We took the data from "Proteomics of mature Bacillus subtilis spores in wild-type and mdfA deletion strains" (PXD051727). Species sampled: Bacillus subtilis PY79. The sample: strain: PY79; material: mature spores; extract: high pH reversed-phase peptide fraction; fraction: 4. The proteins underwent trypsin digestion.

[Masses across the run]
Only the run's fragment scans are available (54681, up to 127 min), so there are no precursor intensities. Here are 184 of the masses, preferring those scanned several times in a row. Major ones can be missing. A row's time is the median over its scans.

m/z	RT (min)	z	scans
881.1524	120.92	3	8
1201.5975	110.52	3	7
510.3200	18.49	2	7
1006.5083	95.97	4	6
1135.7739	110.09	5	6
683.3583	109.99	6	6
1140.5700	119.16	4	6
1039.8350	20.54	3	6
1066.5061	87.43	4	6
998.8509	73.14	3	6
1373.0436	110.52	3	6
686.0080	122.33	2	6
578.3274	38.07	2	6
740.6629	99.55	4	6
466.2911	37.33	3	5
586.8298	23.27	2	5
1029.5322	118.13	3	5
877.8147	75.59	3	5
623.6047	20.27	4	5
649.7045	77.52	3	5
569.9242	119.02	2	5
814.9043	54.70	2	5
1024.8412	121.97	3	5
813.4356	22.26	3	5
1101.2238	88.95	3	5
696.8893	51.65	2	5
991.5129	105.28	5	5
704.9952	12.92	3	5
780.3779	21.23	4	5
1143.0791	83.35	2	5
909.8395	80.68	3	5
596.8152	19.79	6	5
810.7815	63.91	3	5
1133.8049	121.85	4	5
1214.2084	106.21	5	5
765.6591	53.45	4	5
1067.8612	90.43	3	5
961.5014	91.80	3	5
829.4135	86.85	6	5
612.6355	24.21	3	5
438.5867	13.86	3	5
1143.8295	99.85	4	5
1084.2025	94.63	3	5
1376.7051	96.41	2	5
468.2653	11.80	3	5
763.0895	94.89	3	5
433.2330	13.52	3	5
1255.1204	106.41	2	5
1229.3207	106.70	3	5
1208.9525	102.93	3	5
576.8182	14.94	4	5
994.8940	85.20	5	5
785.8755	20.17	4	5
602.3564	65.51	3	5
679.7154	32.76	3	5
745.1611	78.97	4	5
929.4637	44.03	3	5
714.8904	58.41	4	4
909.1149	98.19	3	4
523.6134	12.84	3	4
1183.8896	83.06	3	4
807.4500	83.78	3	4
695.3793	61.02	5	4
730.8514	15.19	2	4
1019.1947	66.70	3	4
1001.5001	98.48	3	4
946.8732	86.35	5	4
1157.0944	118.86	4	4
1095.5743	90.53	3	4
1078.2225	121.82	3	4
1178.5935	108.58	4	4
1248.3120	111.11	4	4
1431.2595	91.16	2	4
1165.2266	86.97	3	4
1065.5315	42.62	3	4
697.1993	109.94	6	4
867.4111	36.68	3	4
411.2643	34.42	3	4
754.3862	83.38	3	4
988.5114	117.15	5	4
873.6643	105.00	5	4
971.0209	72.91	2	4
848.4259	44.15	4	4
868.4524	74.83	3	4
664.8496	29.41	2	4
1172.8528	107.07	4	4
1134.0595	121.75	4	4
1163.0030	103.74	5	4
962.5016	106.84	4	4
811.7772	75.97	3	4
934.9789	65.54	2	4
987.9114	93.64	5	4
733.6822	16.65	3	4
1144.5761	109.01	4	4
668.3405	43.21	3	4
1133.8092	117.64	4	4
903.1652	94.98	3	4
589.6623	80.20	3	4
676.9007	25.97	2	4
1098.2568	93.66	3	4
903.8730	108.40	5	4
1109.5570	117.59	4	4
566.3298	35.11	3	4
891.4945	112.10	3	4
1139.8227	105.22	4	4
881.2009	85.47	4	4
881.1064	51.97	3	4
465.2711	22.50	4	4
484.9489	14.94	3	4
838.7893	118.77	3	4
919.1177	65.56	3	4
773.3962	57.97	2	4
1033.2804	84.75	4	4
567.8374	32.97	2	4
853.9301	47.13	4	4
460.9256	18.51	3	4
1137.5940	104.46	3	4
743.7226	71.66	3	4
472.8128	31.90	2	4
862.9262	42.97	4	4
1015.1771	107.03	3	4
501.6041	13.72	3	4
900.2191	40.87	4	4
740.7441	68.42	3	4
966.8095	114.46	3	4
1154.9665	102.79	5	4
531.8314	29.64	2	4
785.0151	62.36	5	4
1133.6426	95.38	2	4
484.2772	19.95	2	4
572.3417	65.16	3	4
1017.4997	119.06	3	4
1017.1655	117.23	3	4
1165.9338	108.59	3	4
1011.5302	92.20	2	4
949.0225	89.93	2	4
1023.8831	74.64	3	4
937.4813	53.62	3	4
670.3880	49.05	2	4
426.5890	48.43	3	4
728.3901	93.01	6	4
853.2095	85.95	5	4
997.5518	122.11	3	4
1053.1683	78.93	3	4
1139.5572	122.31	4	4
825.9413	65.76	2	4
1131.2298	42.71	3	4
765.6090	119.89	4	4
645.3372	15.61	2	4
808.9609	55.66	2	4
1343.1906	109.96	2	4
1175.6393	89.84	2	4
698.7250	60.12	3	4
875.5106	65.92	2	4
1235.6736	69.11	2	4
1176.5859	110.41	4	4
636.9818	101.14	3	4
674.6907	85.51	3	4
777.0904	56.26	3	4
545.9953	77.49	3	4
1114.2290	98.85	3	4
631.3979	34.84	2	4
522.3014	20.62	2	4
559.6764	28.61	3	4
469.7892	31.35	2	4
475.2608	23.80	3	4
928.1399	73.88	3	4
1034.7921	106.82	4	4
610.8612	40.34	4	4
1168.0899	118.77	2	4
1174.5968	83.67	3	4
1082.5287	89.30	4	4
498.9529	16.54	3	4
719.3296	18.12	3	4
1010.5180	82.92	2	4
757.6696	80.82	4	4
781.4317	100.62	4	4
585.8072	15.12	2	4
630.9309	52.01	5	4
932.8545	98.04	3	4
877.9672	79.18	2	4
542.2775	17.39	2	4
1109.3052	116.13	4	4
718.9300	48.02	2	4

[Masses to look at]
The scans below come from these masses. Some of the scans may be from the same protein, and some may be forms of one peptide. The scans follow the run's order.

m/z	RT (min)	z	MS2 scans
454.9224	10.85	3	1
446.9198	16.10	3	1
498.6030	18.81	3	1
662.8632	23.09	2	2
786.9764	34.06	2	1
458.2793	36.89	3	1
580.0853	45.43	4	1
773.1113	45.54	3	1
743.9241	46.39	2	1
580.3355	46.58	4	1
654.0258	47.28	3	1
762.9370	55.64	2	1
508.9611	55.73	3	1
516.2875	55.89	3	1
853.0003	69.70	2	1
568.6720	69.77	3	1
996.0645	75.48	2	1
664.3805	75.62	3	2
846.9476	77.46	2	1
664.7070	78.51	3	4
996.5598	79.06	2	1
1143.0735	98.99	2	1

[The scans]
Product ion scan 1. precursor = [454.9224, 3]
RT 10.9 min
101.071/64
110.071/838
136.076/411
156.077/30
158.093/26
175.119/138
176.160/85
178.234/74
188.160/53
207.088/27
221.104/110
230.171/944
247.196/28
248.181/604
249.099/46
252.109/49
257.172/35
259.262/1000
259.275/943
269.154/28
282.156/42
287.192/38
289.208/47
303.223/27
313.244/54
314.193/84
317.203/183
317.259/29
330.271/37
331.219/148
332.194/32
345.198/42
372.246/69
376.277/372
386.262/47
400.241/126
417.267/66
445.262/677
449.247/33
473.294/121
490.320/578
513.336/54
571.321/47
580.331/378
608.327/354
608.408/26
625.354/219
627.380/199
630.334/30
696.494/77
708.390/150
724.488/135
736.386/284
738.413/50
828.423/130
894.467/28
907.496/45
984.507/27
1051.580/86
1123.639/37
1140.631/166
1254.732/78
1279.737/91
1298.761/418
Likeliest peptide: [+229.1629]-TNYQHNK[+229.1629] - 99%
From: Sporulation protein YdcC (ydcC, P96619)
Ions assigned:
immonium Q 101.071
immonium H 110.071
immonium Y 136.076
whole tag 230.171
internal-HN 252.109
a1+ 303.223
y3++ 314.193
b1+ 331.219
y1+ 376.277
a2+ 417.267
b2+ 445.262
precursor-NH3+++ 449.247
y2-NH3+ 473.294
y2+ 490.320
a3+ 580.331
b3+ 608.327
y3+ 627.380
a4+ 708.390
b4+ 736.386
y4-NH3+ 738.413

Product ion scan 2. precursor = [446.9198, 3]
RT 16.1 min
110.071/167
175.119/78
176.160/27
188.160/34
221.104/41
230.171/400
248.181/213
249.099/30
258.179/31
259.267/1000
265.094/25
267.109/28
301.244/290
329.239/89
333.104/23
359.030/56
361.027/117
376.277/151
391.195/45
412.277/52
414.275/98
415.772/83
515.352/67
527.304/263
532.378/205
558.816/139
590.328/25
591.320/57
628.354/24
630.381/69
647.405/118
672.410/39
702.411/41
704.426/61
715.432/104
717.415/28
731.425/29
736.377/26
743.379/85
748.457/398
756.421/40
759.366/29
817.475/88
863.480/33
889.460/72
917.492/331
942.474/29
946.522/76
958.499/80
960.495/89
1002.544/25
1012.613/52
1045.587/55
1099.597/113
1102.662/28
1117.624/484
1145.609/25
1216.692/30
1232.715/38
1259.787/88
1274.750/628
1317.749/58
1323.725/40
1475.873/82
Likeliest peptide: [+229.1629]-VM[+15.9949]DTDRK[+229.1629] - 99%
From: Sporulation protein YdcC (ydcC, P96619)
Ions assigned:
whole tag 230.171
y2-NH3++ 258.179
a1+ 301.244
b1+ 329.239
y1+ 376.277
b2-CH4SO+ 412.277
y2-NH3+ 515.352
b3-CH4SO+ 527.304
y2+ 532.378
b4-CH4SO+ 628.354
y3-NH3+ 630.381
y3+ 647.405
y4-NH3+ 731.425
b5-CH4SO+ 743.379
y4+ 748.457
y5+ 863.480
y6-CH4SO+ 946.522

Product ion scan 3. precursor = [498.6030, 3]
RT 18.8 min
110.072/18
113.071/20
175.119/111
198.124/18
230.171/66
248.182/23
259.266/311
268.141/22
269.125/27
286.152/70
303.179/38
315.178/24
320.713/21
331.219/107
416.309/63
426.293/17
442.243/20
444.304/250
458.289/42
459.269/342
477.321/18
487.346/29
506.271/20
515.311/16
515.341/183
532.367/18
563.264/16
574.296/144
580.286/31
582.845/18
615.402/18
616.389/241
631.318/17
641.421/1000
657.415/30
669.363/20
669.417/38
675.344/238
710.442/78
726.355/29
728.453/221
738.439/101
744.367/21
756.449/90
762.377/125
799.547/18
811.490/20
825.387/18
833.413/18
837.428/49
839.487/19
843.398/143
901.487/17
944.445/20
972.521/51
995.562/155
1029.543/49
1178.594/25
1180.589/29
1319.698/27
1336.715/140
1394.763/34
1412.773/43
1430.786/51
Likeliest peptide: no peptide assigned

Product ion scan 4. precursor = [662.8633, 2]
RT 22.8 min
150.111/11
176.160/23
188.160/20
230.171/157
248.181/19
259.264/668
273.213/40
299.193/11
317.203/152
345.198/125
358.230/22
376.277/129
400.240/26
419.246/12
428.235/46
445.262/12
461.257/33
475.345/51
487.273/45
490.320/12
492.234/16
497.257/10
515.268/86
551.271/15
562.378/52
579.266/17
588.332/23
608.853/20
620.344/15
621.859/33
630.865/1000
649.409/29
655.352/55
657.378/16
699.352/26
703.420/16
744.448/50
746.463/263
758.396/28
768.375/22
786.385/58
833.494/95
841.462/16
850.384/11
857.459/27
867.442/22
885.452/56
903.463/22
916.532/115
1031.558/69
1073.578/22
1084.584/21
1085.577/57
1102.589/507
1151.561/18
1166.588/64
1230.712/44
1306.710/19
Likeliest peptide: [+229.1629]-DM[+15.9949]SPSSVK[+229.1629] - 99%
From: Sporulation protein YdcC (ydcC, P96619)
Ions assigned:
whole tag 230.171
a1+ 317.203
b1+ 345.198
y1+ 376.277
b2-CH4SO+ 428.235
y2+ 475.345
b2+ 492.234
b3-CH4SO+ 515.268
a3+ 551.271
y3+ 562.378
b3+ 579.266
precursor-CH4SO++ 630.865
y4+ 649.409
b5-CH4SO+ 699.352
y5+ 746.463
b6-CH4SO+ 786.385
y6+ 833.494
b6+ 850.384
b7-CH4SO+ 885.452
y7-CH4SO+ 916.532

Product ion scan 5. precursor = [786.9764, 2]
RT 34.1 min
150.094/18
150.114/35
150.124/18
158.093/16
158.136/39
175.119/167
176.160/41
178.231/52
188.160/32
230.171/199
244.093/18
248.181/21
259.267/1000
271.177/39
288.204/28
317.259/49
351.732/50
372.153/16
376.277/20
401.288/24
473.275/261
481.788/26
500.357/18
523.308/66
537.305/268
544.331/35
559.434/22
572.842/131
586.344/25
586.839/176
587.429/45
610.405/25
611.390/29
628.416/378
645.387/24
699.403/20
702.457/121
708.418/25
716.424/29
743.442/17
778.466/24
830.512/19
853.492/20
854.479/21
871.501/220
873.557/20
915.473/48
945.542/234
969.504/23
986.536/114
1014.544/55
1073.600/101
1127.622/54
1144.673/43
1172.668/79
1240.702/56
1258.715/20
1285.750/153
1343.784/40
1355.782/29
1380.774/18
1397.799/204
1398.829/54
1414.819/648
Likeliest peptide: [+229.1629]-K[+229.1629]DQN[+0.9840]QVILR - 99%
From: Sporulation protein YdcC (ydcC, P96619)
Ions assigned:
y1-NH3+ 158.093
y1+ 175.119
whole tag 230.171
internal-DQ 244.093
y2-NH3+ 271.177
y2+ 288.204
internal-QN[+0.9840]Q 372.153
y3+ 401.288
b4++ 473.275
y4+ 500.357
b5++ 537.305
a1+ 559.434
b6++ 586.839
b1+ 587.429
y5-NH3+ 611.390
y5+ 628.416
b2+ 702.457
y6+ 743.442
precursor-NH3++ 778.466
b3+ 830.512
y7-NH3+ 854.479
y7+ 871.501
b4+ 945.542
y8-NH3+ 969.504
y8+ 986.536
b5+ 1073.600
a6+ 1144.673
b6+ 1172.668
b7+ 1285.750
b8+ 1398.829

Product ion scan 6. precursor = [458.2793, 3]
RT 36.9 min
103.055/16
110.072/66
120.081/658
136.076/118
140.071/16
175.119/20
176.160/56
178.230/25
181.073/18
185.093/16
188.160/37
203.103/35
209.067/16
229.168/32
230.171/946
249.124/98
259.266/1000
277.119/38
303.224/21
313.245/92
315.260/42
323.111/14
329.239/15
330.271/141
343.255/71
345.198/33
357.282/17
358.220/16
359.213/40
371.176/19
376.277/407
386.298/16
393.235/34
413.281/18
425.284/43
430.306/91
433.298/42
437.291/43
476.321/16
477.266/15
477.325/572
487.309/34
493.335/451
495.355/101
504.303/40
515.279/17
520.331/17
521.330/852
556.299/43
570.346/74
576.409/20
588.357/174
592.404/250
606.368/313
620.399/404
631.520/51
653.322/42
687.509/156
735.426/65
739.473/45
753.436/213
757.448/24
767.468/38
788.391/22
Likeliest peptide: K[+229.1629]YVFETK[+229.1629] - 80%; alternatively none of these - 20%
From: Sporulation protein YdcC (ydcC, P96619), if the peptide is right
Ions assigned:
immonium F 120.081
immonium Y 136.076
whole tag 230.171
internal-FE-CO 249.124
internal-FE 277.119
a1+ 330.271
y1+ 376.277
y2+ 477.325
a2+ 493.335
b2-NH3+ 504.303
b2+ 521.330
y3-H2O+ 588.357
a3+ 592.404
y3+ 606.368
b3+ 620.399
y4-H2O+ 735.426
a4+ 739.473
y4+ 753.436
b4+ 767.468

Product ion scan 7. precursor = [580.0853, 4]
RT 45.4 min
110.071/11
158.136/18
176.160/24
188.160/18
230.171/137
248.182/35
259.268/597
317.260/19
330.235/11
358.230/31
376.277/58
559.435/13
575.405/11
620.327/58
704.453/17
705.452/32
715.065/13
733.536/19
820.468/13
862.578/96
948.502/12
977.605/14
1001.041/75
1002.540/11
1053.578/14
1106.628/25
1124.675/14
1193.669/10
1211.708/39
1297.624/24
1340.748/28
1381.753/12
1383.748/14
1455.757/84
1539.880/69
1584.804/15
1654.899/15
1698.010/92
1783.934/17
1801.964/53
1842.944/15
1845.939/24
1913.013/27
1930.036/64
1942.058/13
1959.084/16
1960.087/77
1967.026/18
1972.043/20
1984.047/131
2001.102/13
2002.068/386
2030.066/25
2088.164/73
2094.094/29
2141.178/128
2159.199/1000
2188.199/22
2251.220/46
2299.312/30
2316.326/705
Likeliest peptide: [+229.1629]-QFDK[+229.1629]ESFDEK[+229.1629]K[+229.1629] - 90%
From: Sporulation protein YdcC (ydcC, P96619)
Ions assigned:
whole tag 230.171
a1+ 330.235
b1+ 358.230
y1+ 376.277
b3+ 620.327
y2+ 733.536
y3+ 862.578
y4+ 977.605
b5+ 1106.628
y5+ 1124.675
b6+ 1193.669
y6+ 1211.708
b8+ 1455.757
b9+ 1584.804
y8+ 1698.010
b10+ 1942.058

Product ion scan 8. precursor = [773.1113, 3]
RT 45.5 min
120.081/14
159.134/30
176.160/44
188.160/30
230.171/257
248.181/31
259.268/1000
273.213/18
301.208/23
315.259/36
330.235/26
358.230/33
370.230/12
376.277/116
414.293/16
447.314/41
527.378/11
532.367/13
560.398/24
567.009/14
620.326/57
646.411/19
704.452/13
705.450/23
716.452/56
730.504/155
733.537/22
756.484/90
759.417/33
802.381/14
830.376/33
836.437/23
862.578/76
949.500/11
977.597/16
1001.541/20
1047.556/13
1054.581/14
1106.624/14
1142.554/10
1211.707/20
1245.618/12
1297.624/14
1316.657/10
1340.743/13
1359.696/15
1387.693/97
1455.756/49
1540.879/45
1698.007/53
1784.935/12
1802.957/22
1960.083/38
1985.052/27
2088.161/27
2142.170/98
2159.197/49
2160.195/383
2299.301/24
The same neutral mass as scan 7, at another charge and at about the same time. Recurring here: scan 7's b3+, b5+, b8+, y1+, y2+, y3+, y6+ and y8+.
Likeliest peptide: [+229.1629]-QFDK[+229.1629]ESFDEK[+229.1629]K[+229.1629] - 99%
From: Sporulation protein YdcC (ydcC, P96619)
Ions assigned:
immonium F 120.081
whole tag 230.171
a1+ 330.235
b1+ 358.230
y1+ 376.277
b3+ 620.326
y2+ 733.537
y3+ 862.578
b5+ 1106.624
y6+ 1211.707
b8+ 1455.756
y8+ 1698.007

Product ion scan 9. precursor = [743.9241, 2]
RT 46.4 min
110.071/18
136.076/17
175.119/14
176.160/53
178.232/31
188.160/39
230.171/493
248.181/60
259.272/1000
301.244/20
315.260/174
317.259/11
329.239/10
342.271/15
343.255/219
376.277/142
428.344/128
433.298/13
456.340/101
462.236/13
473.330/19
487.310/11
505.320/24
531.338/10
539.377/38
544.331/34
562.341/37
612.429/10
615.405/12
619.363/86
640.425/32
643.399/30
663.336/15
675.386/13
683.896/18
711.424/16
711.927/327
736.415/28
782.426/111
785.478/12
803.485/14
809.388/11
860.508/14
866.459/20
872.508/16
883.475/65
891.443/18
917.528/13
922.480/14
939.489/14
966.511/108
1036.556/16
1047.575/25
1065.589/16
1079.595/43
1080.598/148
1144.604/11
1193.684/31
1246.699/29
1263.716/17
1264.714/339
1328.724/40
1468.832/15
Likeliest peptide: [+229.1629]-IIM[+15.9949]TYGGEK[+229.1629] picked at isotope +1 - 99%
From: Sporulation protein YdcC (ydcC, P96619)
Ions assigned:
immonium Y 136.076
whole tag 230.171
a1+ 315.260
b1+ 343.255
y1+ 376.277
a2+ 428.344
b2+ 456.340
y2-H2O+ 487.310
y2+ 505.320
b3-CH4SO+ 539.377
y3-H2O+ 544.331
y3+ 562.341
y4+ 619.363
b4-CH4SO+ 640.425
precursor-CH4SO++ 711.424
precursor-CH4SO++ isotope 711.927
y5+ 782.426
b5-CH4SO+ 803.485
b6-CH4SO+ 860.508
y6+ 883.475
b7-CH4SO+ 917.528
y7-CH4SO+ 966.511
y8-CH4SO+ 1079.595
y8-CH4SO+ isotope 1080.598

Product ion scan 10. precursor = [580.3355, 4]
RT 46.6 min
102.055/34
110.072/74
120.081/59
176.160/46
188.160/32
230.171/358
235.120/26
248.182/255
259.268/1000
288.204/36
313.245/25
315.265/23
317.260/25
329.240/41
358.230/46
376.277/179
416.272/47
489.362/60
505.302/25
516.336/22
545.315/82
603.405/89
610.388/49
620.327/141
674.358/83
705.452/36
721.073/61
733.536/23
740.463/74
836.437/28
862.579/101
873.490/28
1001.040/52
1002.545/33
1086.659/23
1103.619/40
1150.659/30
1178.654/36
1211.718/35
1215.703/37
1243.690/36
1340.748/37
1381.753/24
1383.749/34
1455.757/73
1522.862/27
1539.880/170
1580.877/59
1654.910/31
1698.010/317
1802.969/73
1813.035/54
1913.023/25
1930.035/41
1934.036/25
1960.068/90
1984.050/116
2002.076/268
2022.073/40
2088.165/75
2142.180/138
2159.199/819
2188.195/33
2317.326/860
Likeliest peptide: [+229.1629]-QFDK[+229.1629]ESFDEK[+229.1629]K[+229.1629] picked at isotope +1 - 99%
From: Sporulation protein YdcC (ydcC, P96619)
Ions assigned:
immonium E 102.055
immonium F 120.081
whole tag 230.171
b1+ 358.230
y1+ 376.277
b2+ 505.302
b3+ 620.327
y2+ 733.536
y3+ 862.579
y6+ 1211.718
b8+ 1455.757
y8+ 1698.010
y9+ 1813.035
precursor+ 2317.326

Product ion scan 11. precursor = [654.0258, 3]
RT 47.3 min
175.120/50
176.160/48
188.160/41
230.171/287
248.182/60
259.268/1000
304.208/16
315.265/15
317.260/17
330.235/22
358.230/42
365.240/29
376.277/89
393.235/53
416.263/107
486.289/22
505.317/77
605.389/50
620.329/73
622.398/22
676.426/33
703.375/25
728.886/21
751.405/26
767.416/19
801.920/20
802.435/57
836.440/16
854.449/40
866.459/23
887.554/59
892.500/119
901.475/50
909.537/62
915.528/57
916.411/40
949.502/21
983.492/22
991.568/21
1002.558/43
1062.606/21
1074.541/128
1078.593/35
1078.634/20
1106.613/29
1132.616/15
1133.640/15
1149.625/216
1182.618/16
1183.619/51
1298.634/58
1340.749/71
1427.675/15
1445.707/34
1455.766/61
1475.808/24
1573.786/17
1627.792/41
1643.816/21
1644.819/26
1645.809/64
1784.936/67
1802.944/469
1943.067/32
Relative to scan 8, the neutral mass is about 357.26 Da lighter. Recurring here: that scan's b1+, b3+, b5+, b8+ and y1+. Shifted by that mass: that scan's y3+ to 505.317 (y2+ here), y6+ to 854.449 (y5+ here).
Likeliest peptide: [+229.1629]-QFDK[+229.1629]ESFDEK[+229.1629] - 90%
From: Sporulation protein YdcC (ydcC, P96619)
Ions assigned:
whole tag 230.171
a1+ 330.235
b1+ 358.230
y1+ 376.277
y2+ 505.317
b3+ 620.329
y4+ 767.416
y9++ 801.920
y5-H2O+ 836.440
y5+ 854.449
y6+ 983.492
a5+ 1078.634
b5+ 1106.613
b7+ 1340.749
b8+ 1455.766

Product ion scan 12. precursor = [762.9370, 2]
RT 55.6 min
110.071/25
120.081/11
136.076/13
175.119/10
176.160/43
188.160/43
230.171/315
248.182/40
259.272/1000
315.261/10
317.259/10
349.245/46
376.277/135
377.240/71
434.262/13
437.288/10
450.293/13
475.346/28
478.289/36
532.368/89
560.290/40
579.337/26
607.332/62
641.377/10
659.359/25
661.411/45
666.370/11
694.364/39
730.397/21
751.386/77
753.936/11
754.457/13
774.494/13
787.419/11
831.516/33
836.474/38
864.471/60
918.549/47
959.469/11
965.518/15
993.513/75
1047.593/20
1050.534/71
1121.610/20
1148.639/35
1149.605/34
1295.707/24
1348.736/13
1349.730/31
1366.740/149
Likeliest peptide: [+229.1629]-FTESGLEGVK[+229.1629] - 99%
From: Uncharacterized protein YlbA (ylbA, O34743)
Ions assigned:
immonium F 120.081
whole tag 230.171
a1+ 349.245
y1+ 376.277
b1+ 377.240
a2+ 450.293
y2+ 475.346
b2+ 478.289
y3+ 532.368
a3+ 579.337
b3+ 607.332
y4+ 661.411
a4+ 666.370
b4+ 694.364
b5+ 751.386
precursor-H2O++ 753.936
y5+ 774.494
y6+ 831.516
a6+ 836.474
b6+ 864.471
y7+ 918.549
a7+ 965.518
b7+ 993.513
y8+ 1047.593
b8+ 1050.534
a9+ 1121.610
y9+ 1148.639
b9+ 1149.605

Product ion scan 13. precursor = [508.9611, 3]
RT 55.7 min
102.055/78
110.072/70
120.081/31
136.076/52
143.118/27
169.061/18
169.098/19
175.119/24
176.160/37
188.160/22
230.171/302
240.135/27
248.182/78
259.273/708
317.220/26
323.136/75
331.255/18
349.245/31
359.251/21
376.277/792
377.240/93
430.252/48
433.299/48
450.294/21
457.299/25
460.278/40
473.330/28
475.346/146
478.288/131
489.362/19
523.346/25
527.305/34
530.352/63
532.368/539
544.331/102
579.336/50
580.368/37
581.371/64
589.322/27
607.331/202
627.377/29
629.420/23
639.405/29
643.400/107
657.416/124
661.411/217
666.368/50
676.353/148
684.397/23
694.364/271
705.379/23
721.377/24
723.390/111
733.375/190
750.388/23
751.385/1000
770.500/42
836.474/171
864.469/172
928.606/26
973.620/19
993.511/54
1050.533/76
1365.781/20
Same neutral mass as scan 12, in a different charge state and at about the same time. The peaks in common include scan 12's b5+, b6+, b7+, b8+, y1+, y2+, y3+ and y4+.
Likeliest peptide: [+229.1629]-FTESGLEGVK[+229.1629] - 99%
From: Uncharacterized protein YlbA (ylbA, O34743)
Ions assigned:
immonium E 102.055
immonium F 120.081
whole tag 230.171
a1+ 349.245
y1-NH3+ 359.251
y1+ 376.277
b1+ 377.240
a2+ 450.294
b2-H2O+ 460.278
y2+ 475.346
b2+ 478.288
y3+ 532.368
a3+ 579.336
b3-H2O+ 589.322
b3+ 607.331
y4-H2O+ 643.400
y4+ 661.411
a4+ 666.368
b4-H2O+ 676.353
b4+ 694.364
a5+ 723.390
b5-H2O+ 733.375
b5+ 751.385
a6+ 836.474
b6+ 864.469
b7+ 993.511
b8+ 1050.533

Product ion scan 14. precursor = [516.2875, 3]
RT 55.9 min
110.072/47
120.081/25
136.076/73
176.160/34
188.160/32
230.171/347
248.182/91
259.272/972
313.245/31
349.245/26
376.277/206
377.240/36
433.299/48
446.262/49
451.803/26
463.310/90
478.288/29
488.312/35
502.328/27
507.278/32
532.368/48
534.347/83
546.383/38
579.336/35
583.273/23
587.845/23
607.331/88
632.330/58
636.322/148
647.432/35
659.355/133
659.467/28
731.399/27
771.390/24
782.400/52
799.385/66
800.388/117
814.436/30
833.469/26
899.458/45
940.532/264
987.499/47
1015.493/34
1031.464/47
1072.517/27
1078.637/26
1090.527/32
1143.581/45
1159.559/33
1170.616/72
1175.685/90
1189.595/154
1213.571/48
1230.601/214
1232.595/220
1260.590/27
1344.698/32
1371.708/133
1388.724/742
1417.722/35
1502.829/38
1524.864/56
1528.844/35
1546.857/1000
Likeliest peptide: [+229.1629]-FTESGLEGVK[+229.1629] and a sodium ion in place of a proton (+21.982 Da), position not fixed by the fragments - 40%; alternatively none of these - 60%
From: Uncharacterized protein YlbA (ylbA, O34743), if the peptide is right
Ions assigned:
immonium F 120.081
whole tag 230.171
a1+ 349.245
y1+ 376.277
b1+ 377.240
b2+ 478.288
y3+ 532.368
a3+ 579.336
b3+ 607.331
y7+ 940.532
a7+ 987.499
b7+ 1015.493
b8+ 1072.517
y9+ 1170.616
precursor+ 1546.857

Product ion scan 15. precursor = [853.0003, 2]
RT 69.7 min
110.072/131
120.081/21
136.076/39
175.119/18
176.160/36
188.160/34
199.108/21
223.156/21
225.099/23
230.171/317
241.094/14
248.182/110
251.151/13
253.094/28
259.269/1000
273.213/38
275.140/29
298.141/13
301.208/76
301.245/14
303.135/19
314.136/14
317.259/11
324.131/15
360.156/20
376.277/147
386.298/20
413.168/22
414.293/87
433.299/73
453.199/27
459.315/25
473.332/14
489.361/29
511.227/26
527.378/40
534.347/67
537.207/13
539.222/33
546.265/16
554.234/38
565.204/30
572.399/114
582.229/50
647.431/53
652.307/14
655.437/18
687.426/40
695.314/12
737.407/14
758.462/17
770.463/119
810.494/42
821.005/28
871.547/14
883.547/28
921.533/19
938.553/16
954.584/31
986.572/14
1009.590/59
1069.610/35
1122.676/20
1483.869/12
Likeliest peptide: [+229.1629]-ALIQDISDMLK[+229.1629] - 90%
From: a variant or close relative of Uncharacterized protein YlbA (ylbA, O34743)
Ions assigned:
whole tag 230.171
a1+ 273.213
b1+ 301.208
y1+ 376.277
a2+ 386.298
b2+ 414.293
y2+ 489.361
b3+ 527.378
b4+ 655.437
b5+ 770.463
b6+ 883.547

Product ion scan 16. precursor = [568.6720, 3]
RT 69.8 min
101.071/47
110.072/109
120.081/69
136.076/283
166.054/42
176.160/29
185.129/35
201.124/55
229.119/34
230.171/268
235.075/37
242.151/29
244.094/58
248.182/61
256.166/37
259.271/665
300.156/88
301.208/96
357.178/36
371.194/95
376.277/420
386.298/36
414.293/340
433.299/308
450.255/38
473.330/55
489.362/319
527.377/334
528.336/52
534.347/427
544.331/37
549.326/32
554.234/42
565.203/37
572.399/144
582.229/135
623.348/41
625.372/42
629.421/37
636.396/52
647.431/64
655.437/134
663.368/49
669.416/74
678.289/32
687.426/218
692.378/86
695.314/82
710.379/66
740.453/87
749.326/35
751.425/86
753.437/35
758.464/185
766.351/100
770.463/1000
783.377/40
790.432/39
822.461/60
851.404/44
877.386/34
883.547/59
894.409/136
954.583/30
Likeliest peptide: [+229.1629]-ALIQDIANM[+15.9949]LK[+229.1629] - 90%
From: Uncharacterized protein YlbA (ylbA, O34743)
Ions assigned:
immonium Q 101.071
whole tag 230.171
internal-DIA 300.156
b1+ 301.208
internal-IQD 357.178
y1+ 376.277
a2+ 386.298
b2+ 414.293
y2+ 489.362
b3+ 527.377
y3-CH4SO+ 572.399
y3+ 636.396
b4+ 655.437
b5-NH3+ 753.437
b5+ 770.463
b6+ 883.547
b7+ 954.583

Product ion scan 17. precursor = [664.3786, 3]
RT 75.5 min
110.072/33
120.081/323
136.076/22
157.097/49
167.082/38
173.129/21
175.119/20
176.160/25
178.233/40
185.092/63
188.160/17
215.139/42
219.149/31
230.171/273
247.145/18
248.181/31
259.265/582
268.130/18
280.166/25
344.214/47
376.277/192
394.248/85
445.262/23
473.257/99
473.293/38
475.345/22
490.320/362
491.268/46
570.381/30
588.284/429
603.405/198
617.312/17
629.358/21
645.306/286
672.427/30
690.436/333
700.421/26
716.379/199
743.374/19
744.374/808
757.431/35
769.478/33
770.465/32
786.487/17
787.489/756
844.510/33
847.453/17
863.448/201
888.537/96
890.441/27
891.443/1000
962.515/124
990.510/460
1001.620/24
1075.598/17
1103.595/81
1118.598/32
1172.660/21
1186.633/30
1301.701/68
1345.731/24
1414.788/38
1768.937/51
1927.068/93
Likeliest peptide: [+229.1629]-NEN[+0.9840]GVFVLTPSLNK[+229.1629] - 99%
From: Sporulation protein YdcC (ydcC, P96619)
Ions assigned:
immonium F 120.081
internal-GV 157.097
internal-PS-H2O 167.082
internal-PS 185.092
internal-LT 215.139
internal-VF-CO 219.149
whole tag 230.171
internal-VF 247.145
b1+ 344.214
y1+ 376.277
y5++ 394.248
a2+ 445.262
b2+ 473.257
y2-NH3+ 473.293
y2+ 490.320
b3+ 588.284
y3+ 603.405
a4+ 617.312
b4+ 645.306
y4-H2O+ 672.427
y4+ 690.436
a5+ 716.379
b5+ 744.374
y5-H2O+ 769.478
y5-NH3+ 770.465
y5+ 787.489
a6+ 863.448
y6+ 888.537
b6+ 891.443
a7+ 962.515
b7+ 990.510
y7+ 1001.620
a8+ 1075.598
b8+ 1103.595
b9-H2O+ 1186.633
b10+ 1301.701

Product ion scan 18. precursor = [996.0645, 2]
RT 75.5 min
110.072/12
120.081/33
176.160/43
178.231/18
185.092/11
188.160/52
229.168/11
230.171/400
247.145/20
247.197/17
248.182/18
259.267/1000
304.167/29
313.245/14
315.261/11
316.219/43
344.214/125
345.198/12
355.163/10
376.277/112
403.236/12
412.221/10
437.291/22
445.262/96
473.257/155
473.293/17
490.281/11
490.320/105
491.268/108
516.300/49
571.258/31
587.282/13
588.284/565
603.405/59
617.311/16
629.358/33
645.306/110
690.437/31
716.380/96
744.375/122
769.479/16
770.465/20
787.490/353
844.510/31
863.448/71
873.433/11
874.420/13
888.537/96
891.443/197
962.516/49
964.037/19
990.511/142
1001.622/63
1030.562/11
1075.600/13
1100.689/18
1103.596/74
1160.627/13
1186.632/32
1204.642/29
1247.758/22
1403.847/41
The same neutral mass as scan 17, in a different charge state and at about the same time. The peaks in common include that scan's b8+, y1+, y2+, y3+, y4+, y5+, y6+ and y7+.
Likeliest peptide: [+229.1629]-NEN[+0.9840]GVFVLTPSLNK[+229.1629] - 99%
From: Sporulation protein YdcC (ydcC, P96619)
Ions assigned:
immonium F 120.081
internal-PS 185.092
whole tag 230.171
internal-VF 247.145
internal-GVF 304.167
a1+ 316.219
b1+ 344.214
y1+ 376.277
internal-GVFV 403.236
internal-PSLN 412.221
a2+ 445.262
b2+ 473.257
y2-NH3+ 473.293
y2+ 490.320
b3-NH3+ 571.258
b3+ 588.284
y3+ 603.405
a4+ 617.311
b4+ 645.306
y4+ 690.437
a5+ 716.380
b5+ 744.375
y5-H2O+ 769.479
y5-NH3+ 770.465
y5+ 787.490
a6+ 863.448
b6-H2O+ 873.433
b6-NH3+ 874.420
y6+ 888.537
b6+ 891.443
a7+ 962.516
b7+ 990.511
y7+ 1001.622
a8+ 1075.600
y8+ 1100.689
b8+ 1103.596
b9-H2O+ 1186.632
b9+ 1204.642
y9+ 1247.758
y11+ 1403.847

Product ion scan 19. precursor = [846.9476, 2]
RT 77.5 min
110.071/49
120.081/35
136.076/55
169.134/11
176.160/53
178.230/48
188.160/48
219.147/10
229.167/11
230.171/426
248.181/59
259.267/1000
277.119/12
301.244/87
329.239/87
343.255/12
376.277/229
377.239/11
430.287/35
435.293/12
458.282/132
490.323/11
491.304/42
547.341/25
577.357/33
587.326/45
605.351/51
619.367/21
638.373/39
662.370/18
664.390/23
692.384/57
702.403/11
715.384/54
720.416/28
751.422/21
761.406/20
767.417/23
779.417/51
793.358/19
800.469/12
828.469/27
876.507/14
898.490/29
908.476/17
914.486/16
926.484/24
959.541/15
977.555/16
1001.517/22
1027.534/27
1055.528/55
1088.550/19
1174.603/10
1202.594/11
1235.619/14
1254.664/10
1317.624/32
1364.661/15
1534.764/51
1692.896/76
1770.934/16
Likeliest peptide: [+229.1629]-VEFSSFEFN[+0.9840]K[+229.1629] - 99%
From: Sporulation protein YdcC (ydcC, P96619)
Ions assigned:
immonium F 120.081
whole tag 230.171
a1+ 301.244
b1+ 329.239
y1+ 376.277
a2+ 430.287
b2+ 458.282
y2+ 491.304
a3+ 577.357
b3+ 605.351
y3+ 638.373
a4+ 664.390
b4+ 692.384
a5+ 751.422
b5-H2O+ 761.406
y4+ 767.417
b5+ 779.417
a6+ 898.490
b6-H2O+ 908.476
y5+ 914.486
b6+ 926.484
y6+ 1001.517
a7+ 1027.534
b7+ 1055.528
y7+ 1088.550
a8+ 1174.603
b8+ 1202.594
y8+ 1235.619
b9+ 1317.624
y9+ 1364.661
precursor+ 1692.896

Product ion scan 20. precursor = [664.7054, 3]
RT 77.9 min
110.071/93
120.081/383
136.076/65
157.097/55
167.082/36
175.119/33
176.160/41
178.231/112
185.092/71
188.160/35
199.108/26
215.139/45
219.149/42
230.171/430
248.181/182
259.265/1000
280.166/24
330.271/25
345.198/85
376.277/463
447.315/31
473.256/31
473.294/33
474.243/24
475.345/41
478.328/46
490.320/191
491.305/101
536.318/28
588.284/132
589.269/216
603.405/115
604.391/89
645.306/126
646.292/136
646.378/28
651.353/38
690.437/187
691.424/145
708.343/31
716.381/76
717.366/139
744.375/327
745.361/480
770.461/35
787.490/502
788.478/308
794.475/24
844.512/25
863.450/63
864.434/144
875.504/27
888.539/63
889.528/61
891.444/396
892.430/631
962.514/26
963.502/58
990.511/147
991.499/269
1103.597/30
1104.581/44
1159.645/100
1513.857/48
Against scan 18, this peptide measures about 0.98 Da heavier. Shared peaks include scan 18's y1+, y2+, y3+, y4+, y5+ and y6+. Shifted by that mass: that scan's b1+ to 345.198, b2+ to 474.243, b3+ to 589.269, b4+ to 646.292, b5+ to 745.361.
Likeliest peptide: [+229.1629]-N[+0.9840]EN[+0.9840]GVFVLTPSLNK[+229.1629] - 98%
From: Sporulation protein YdcC (ydcC, P96619)
Ions assigned:
immonium F 120.081
internal-GV 157.097
internal-PS-H2O 167.082
internal-PS 185.092
internal-TP 199.108
internal-LT 215.139
whole tag 230.171
b1+ 345.198
y1+ 376.277
y2-NH3+ 473.294
b2+ 474.243
y2+ 490.320
b3+ 589.269
y3+ 603.405
b4+ 646.292
y4+ 690.437
a5+ 717.366
b5+ 745.361
y5-NH3+ 770.461
y5+ 787.490
a6+ 864.434
y6+ 888.539
b6+ 892.430
a7+ 963.502
b7+ 991.499
b8+ 1104.581

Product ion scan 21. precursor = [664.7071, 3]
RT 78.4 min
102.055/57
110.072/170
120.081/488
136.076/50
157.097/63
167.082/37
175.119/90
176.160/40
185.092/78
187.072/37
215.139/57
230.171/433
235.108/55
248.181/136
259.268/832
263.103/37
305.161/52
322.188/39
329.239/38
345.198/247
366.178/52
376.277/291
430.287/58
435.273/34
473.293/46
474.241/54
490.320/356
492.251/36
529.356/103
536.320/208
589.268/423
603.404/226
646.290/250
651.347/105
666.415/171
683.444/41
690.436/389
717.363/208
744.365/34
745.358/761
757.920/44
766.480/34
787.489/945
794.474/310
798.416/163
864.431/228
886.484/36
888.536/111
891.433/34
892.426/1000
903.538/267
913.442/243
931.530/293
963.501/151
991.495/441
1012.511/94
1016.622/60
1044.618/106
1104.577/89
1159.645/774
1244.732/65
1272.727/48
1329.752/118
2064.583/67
The same precursor as scan 20. Recurring here: scan 20's b7+, b8+, y1+, y2+, y3+, y4+, y5+ and y6+.
Likeliest peptide: [+229.1629]-N[+0.9840]EN[+0.9840]GVFVLTPSLNK[+229.1629] - 99%
From: Sporulation protein YdcC (ydcC, P96619)
Ions assigned:
immonium E 102.055
immonium F 120.081
internal-GV 157.097
internal-PS-H2O 167.082
internal-PS 185.092
internal-LT 215.139
whole tag 230.171
b1+ 345.198
y1+ 376.277
y2-NH3+ 473.293
b2+ 474.241
y2+ 490.320
b3+ 589.268
y3+ 603.404
b4+ 646.290
y4+ 690.436
a5+ 717.363
b5+ 745.358
y5+ 787.489
a6+ 864.431
y6+ 888.536
b6+ 892.426
a7+ 963.501
b7+ 991.495
b8+ 1104.577

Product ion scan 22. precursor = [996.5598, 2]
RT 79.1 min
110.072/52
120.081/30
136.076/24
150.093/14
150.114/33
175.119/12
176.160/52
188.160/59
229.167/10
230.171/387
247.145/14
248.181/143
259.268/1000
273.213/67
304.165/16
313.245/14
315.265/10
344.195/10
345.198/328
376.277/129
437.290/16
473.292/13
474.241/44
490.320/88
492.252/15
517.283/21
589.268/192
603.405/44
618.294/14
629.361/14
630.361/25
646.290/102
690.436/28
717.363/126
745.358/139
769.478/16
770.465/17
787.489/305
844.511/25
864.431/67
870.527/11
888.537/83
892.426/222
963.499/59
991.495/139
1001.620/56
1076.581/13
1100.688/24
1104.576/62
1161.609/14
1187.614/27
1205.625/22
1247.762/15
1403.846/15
Same neutral mass as scan 21, in a different charge state. Recurring here: scan 21's b7+, b8+, y1+, y2+, y3+, y4+, y5+ and y6+.
Likeliest peptide: [+229.1629]-N[+0.9840]EN[+0.9840]GVFVLTPSLNK[+229.1629] - 99%
From: Sporulation protein YdcC (ydcC, P96619)
Ions assigned:
immonium F 120.081
whole tag 230.171
internal-VF 247.145
internal-GVF 304.165
b1+ 345.198
y1+ 376.277
y2-NH3+ 473.292
b2+ 474.241
y2+ 490.320
b3+ 589.268
y3+ 603.405
a4+ 618.294
b4+ 646.290
y4+ 690.436
a5+ 717.363
b5+ 745.358
y5-H2O+ 769.478
y5-NH3+ 770.465
y5+ 787.489
a6+ 864.431
y6-H2O+ 870.527
y6+ 888.537
b6+ 892.426
a7+ 963.499
b7+ 991.495
y7+ 1001.620
a8+ 1076.581
y8+ 1100.688
b8+ 1104.576
b9-H2O+ 1187.614
b9+ 1205.625
y9+ 1247.762
y11+ 1403.846

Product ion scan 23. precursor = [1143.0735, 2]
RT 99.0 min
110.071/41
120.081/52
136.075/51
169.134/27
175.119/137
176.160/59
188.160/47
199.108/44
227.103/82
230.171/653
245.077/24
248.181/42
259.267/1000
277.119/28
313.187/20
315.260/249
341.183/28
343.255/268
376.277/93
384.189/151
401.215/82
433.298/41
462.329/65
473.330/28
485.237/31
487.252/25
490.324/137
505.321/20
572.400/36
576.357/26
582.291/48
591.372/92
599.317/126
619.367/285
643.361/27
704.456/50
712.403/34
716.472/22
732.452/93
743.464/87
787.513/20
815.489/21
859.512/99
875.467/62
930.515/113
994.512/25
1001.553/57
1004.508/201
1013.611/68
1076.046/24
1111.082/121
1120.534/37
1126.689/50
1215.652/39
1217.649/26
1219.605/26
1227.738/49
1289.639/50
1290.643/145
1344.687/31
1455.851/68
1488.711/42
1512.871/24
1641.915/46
Likeliest peptide: none found

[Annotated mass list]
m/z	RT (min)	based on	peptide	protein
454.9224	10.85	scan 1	[+229.1629]-TNYQHNK[+229.1629]	ydcC
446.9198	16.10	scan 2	[+229.1629]-VM[+15.9949]DTDRK[+229.1629]	ydcC
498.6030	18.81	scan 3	unknown	-
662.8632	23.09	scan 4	[+229.1629]-DM[+15.9949]SPSSVK[+229.1629]	ydcC
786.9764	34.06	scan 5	[+229.1629]-K[+229.1629]DQN[+0.9840]QVILR	ydcC
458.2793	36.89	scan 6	K[+229.1629]YVFETK[+229.1629] (uncertain)	ydcC, if the peptide is right
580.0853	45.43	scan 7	[+229.1629]-QFDK[+229.1629]ESFDEK[+229.1629]K[+229.1629]	ydcC
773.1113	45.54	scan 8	[+229.1629]-QFDK[+229.1629]ESFDEK[+229.1629]K[+229.1629]	ydcC
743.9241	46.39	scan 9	[+229.1629]-IIM[+15.9949]TYGGEK[+229.1629] picked at isotope +1	ydcC
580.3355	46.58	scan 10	[+229.1629]-QFDK[+229.1629]ESFDEK[+229.1629]K[+229.1629] picked at isotope +1	ydcC
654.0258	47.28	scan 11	[+229.1629]-QFDK[+229.1629]ESFDEK[+229.1629]	ydcC
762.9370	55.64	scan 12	[+229.1629]-FTESGLEGVK[+229.1629]	ylbA
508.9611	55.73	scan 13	[+229.1629]-FTESGLEGVK[+229.1629]	ylbA
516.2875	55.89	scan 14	[+229.1629]-FTESGLEGVK[+229.1629] with a sodium ion in place of a proton (+21.982 Da) (unlocalised) (only a guess)	ylbA, if the peptide is right
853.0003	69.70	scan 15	[+229.1629]-ALIQDISDMLK[+229.1629]	a variant or close relative of ylbA
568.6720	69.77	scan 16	[+229.1629]-ALIQDIANM[+15.9949]LK[+229.1629]	ylbA
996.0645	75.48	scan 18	[+229.1629]-NEN[+0.9840]GVFVLTPSLNK[+229.1629]	ydcC
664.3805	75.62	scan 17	[+229.1629]-NEN[+0.9840]GVFVLTPSLNK[+229.1629]	ydcC
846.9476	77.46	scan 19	[+229.1629]-VEFSSFEFN[+0.9840]K[+229.1629]	ydcC
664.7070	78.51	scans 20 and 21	[+229.1629]-N[+0.9840]EN[+0.9840]GVFVLTPSLNK[+229.1629]	ydcC
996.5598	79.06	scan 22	[+229.1629]-N[+0.9840]EN[+0.9840]GVFVLTPSLNK[+229.1629]	ydcC
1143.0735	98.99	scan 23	unknown	-

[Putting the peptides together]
- Scans 1, 2, 4, 5, 7, 8, 9, 10, 11, 17, 18, 19, 20, 21 and 22: 9 peptides of Sporulation protein YdcC (ydcC, P96619). These scans cover residues 84-106, 152-158, 171-185, 190-210 and 257-265 of its 338 residues. Scan 6 may belong here too.
- Scans 12, 13, 15 and 16: 3 peptides of Uncharacterized protein YlbA (ylbA, O34743) or of its close relatives. Scan 14 may belong here too.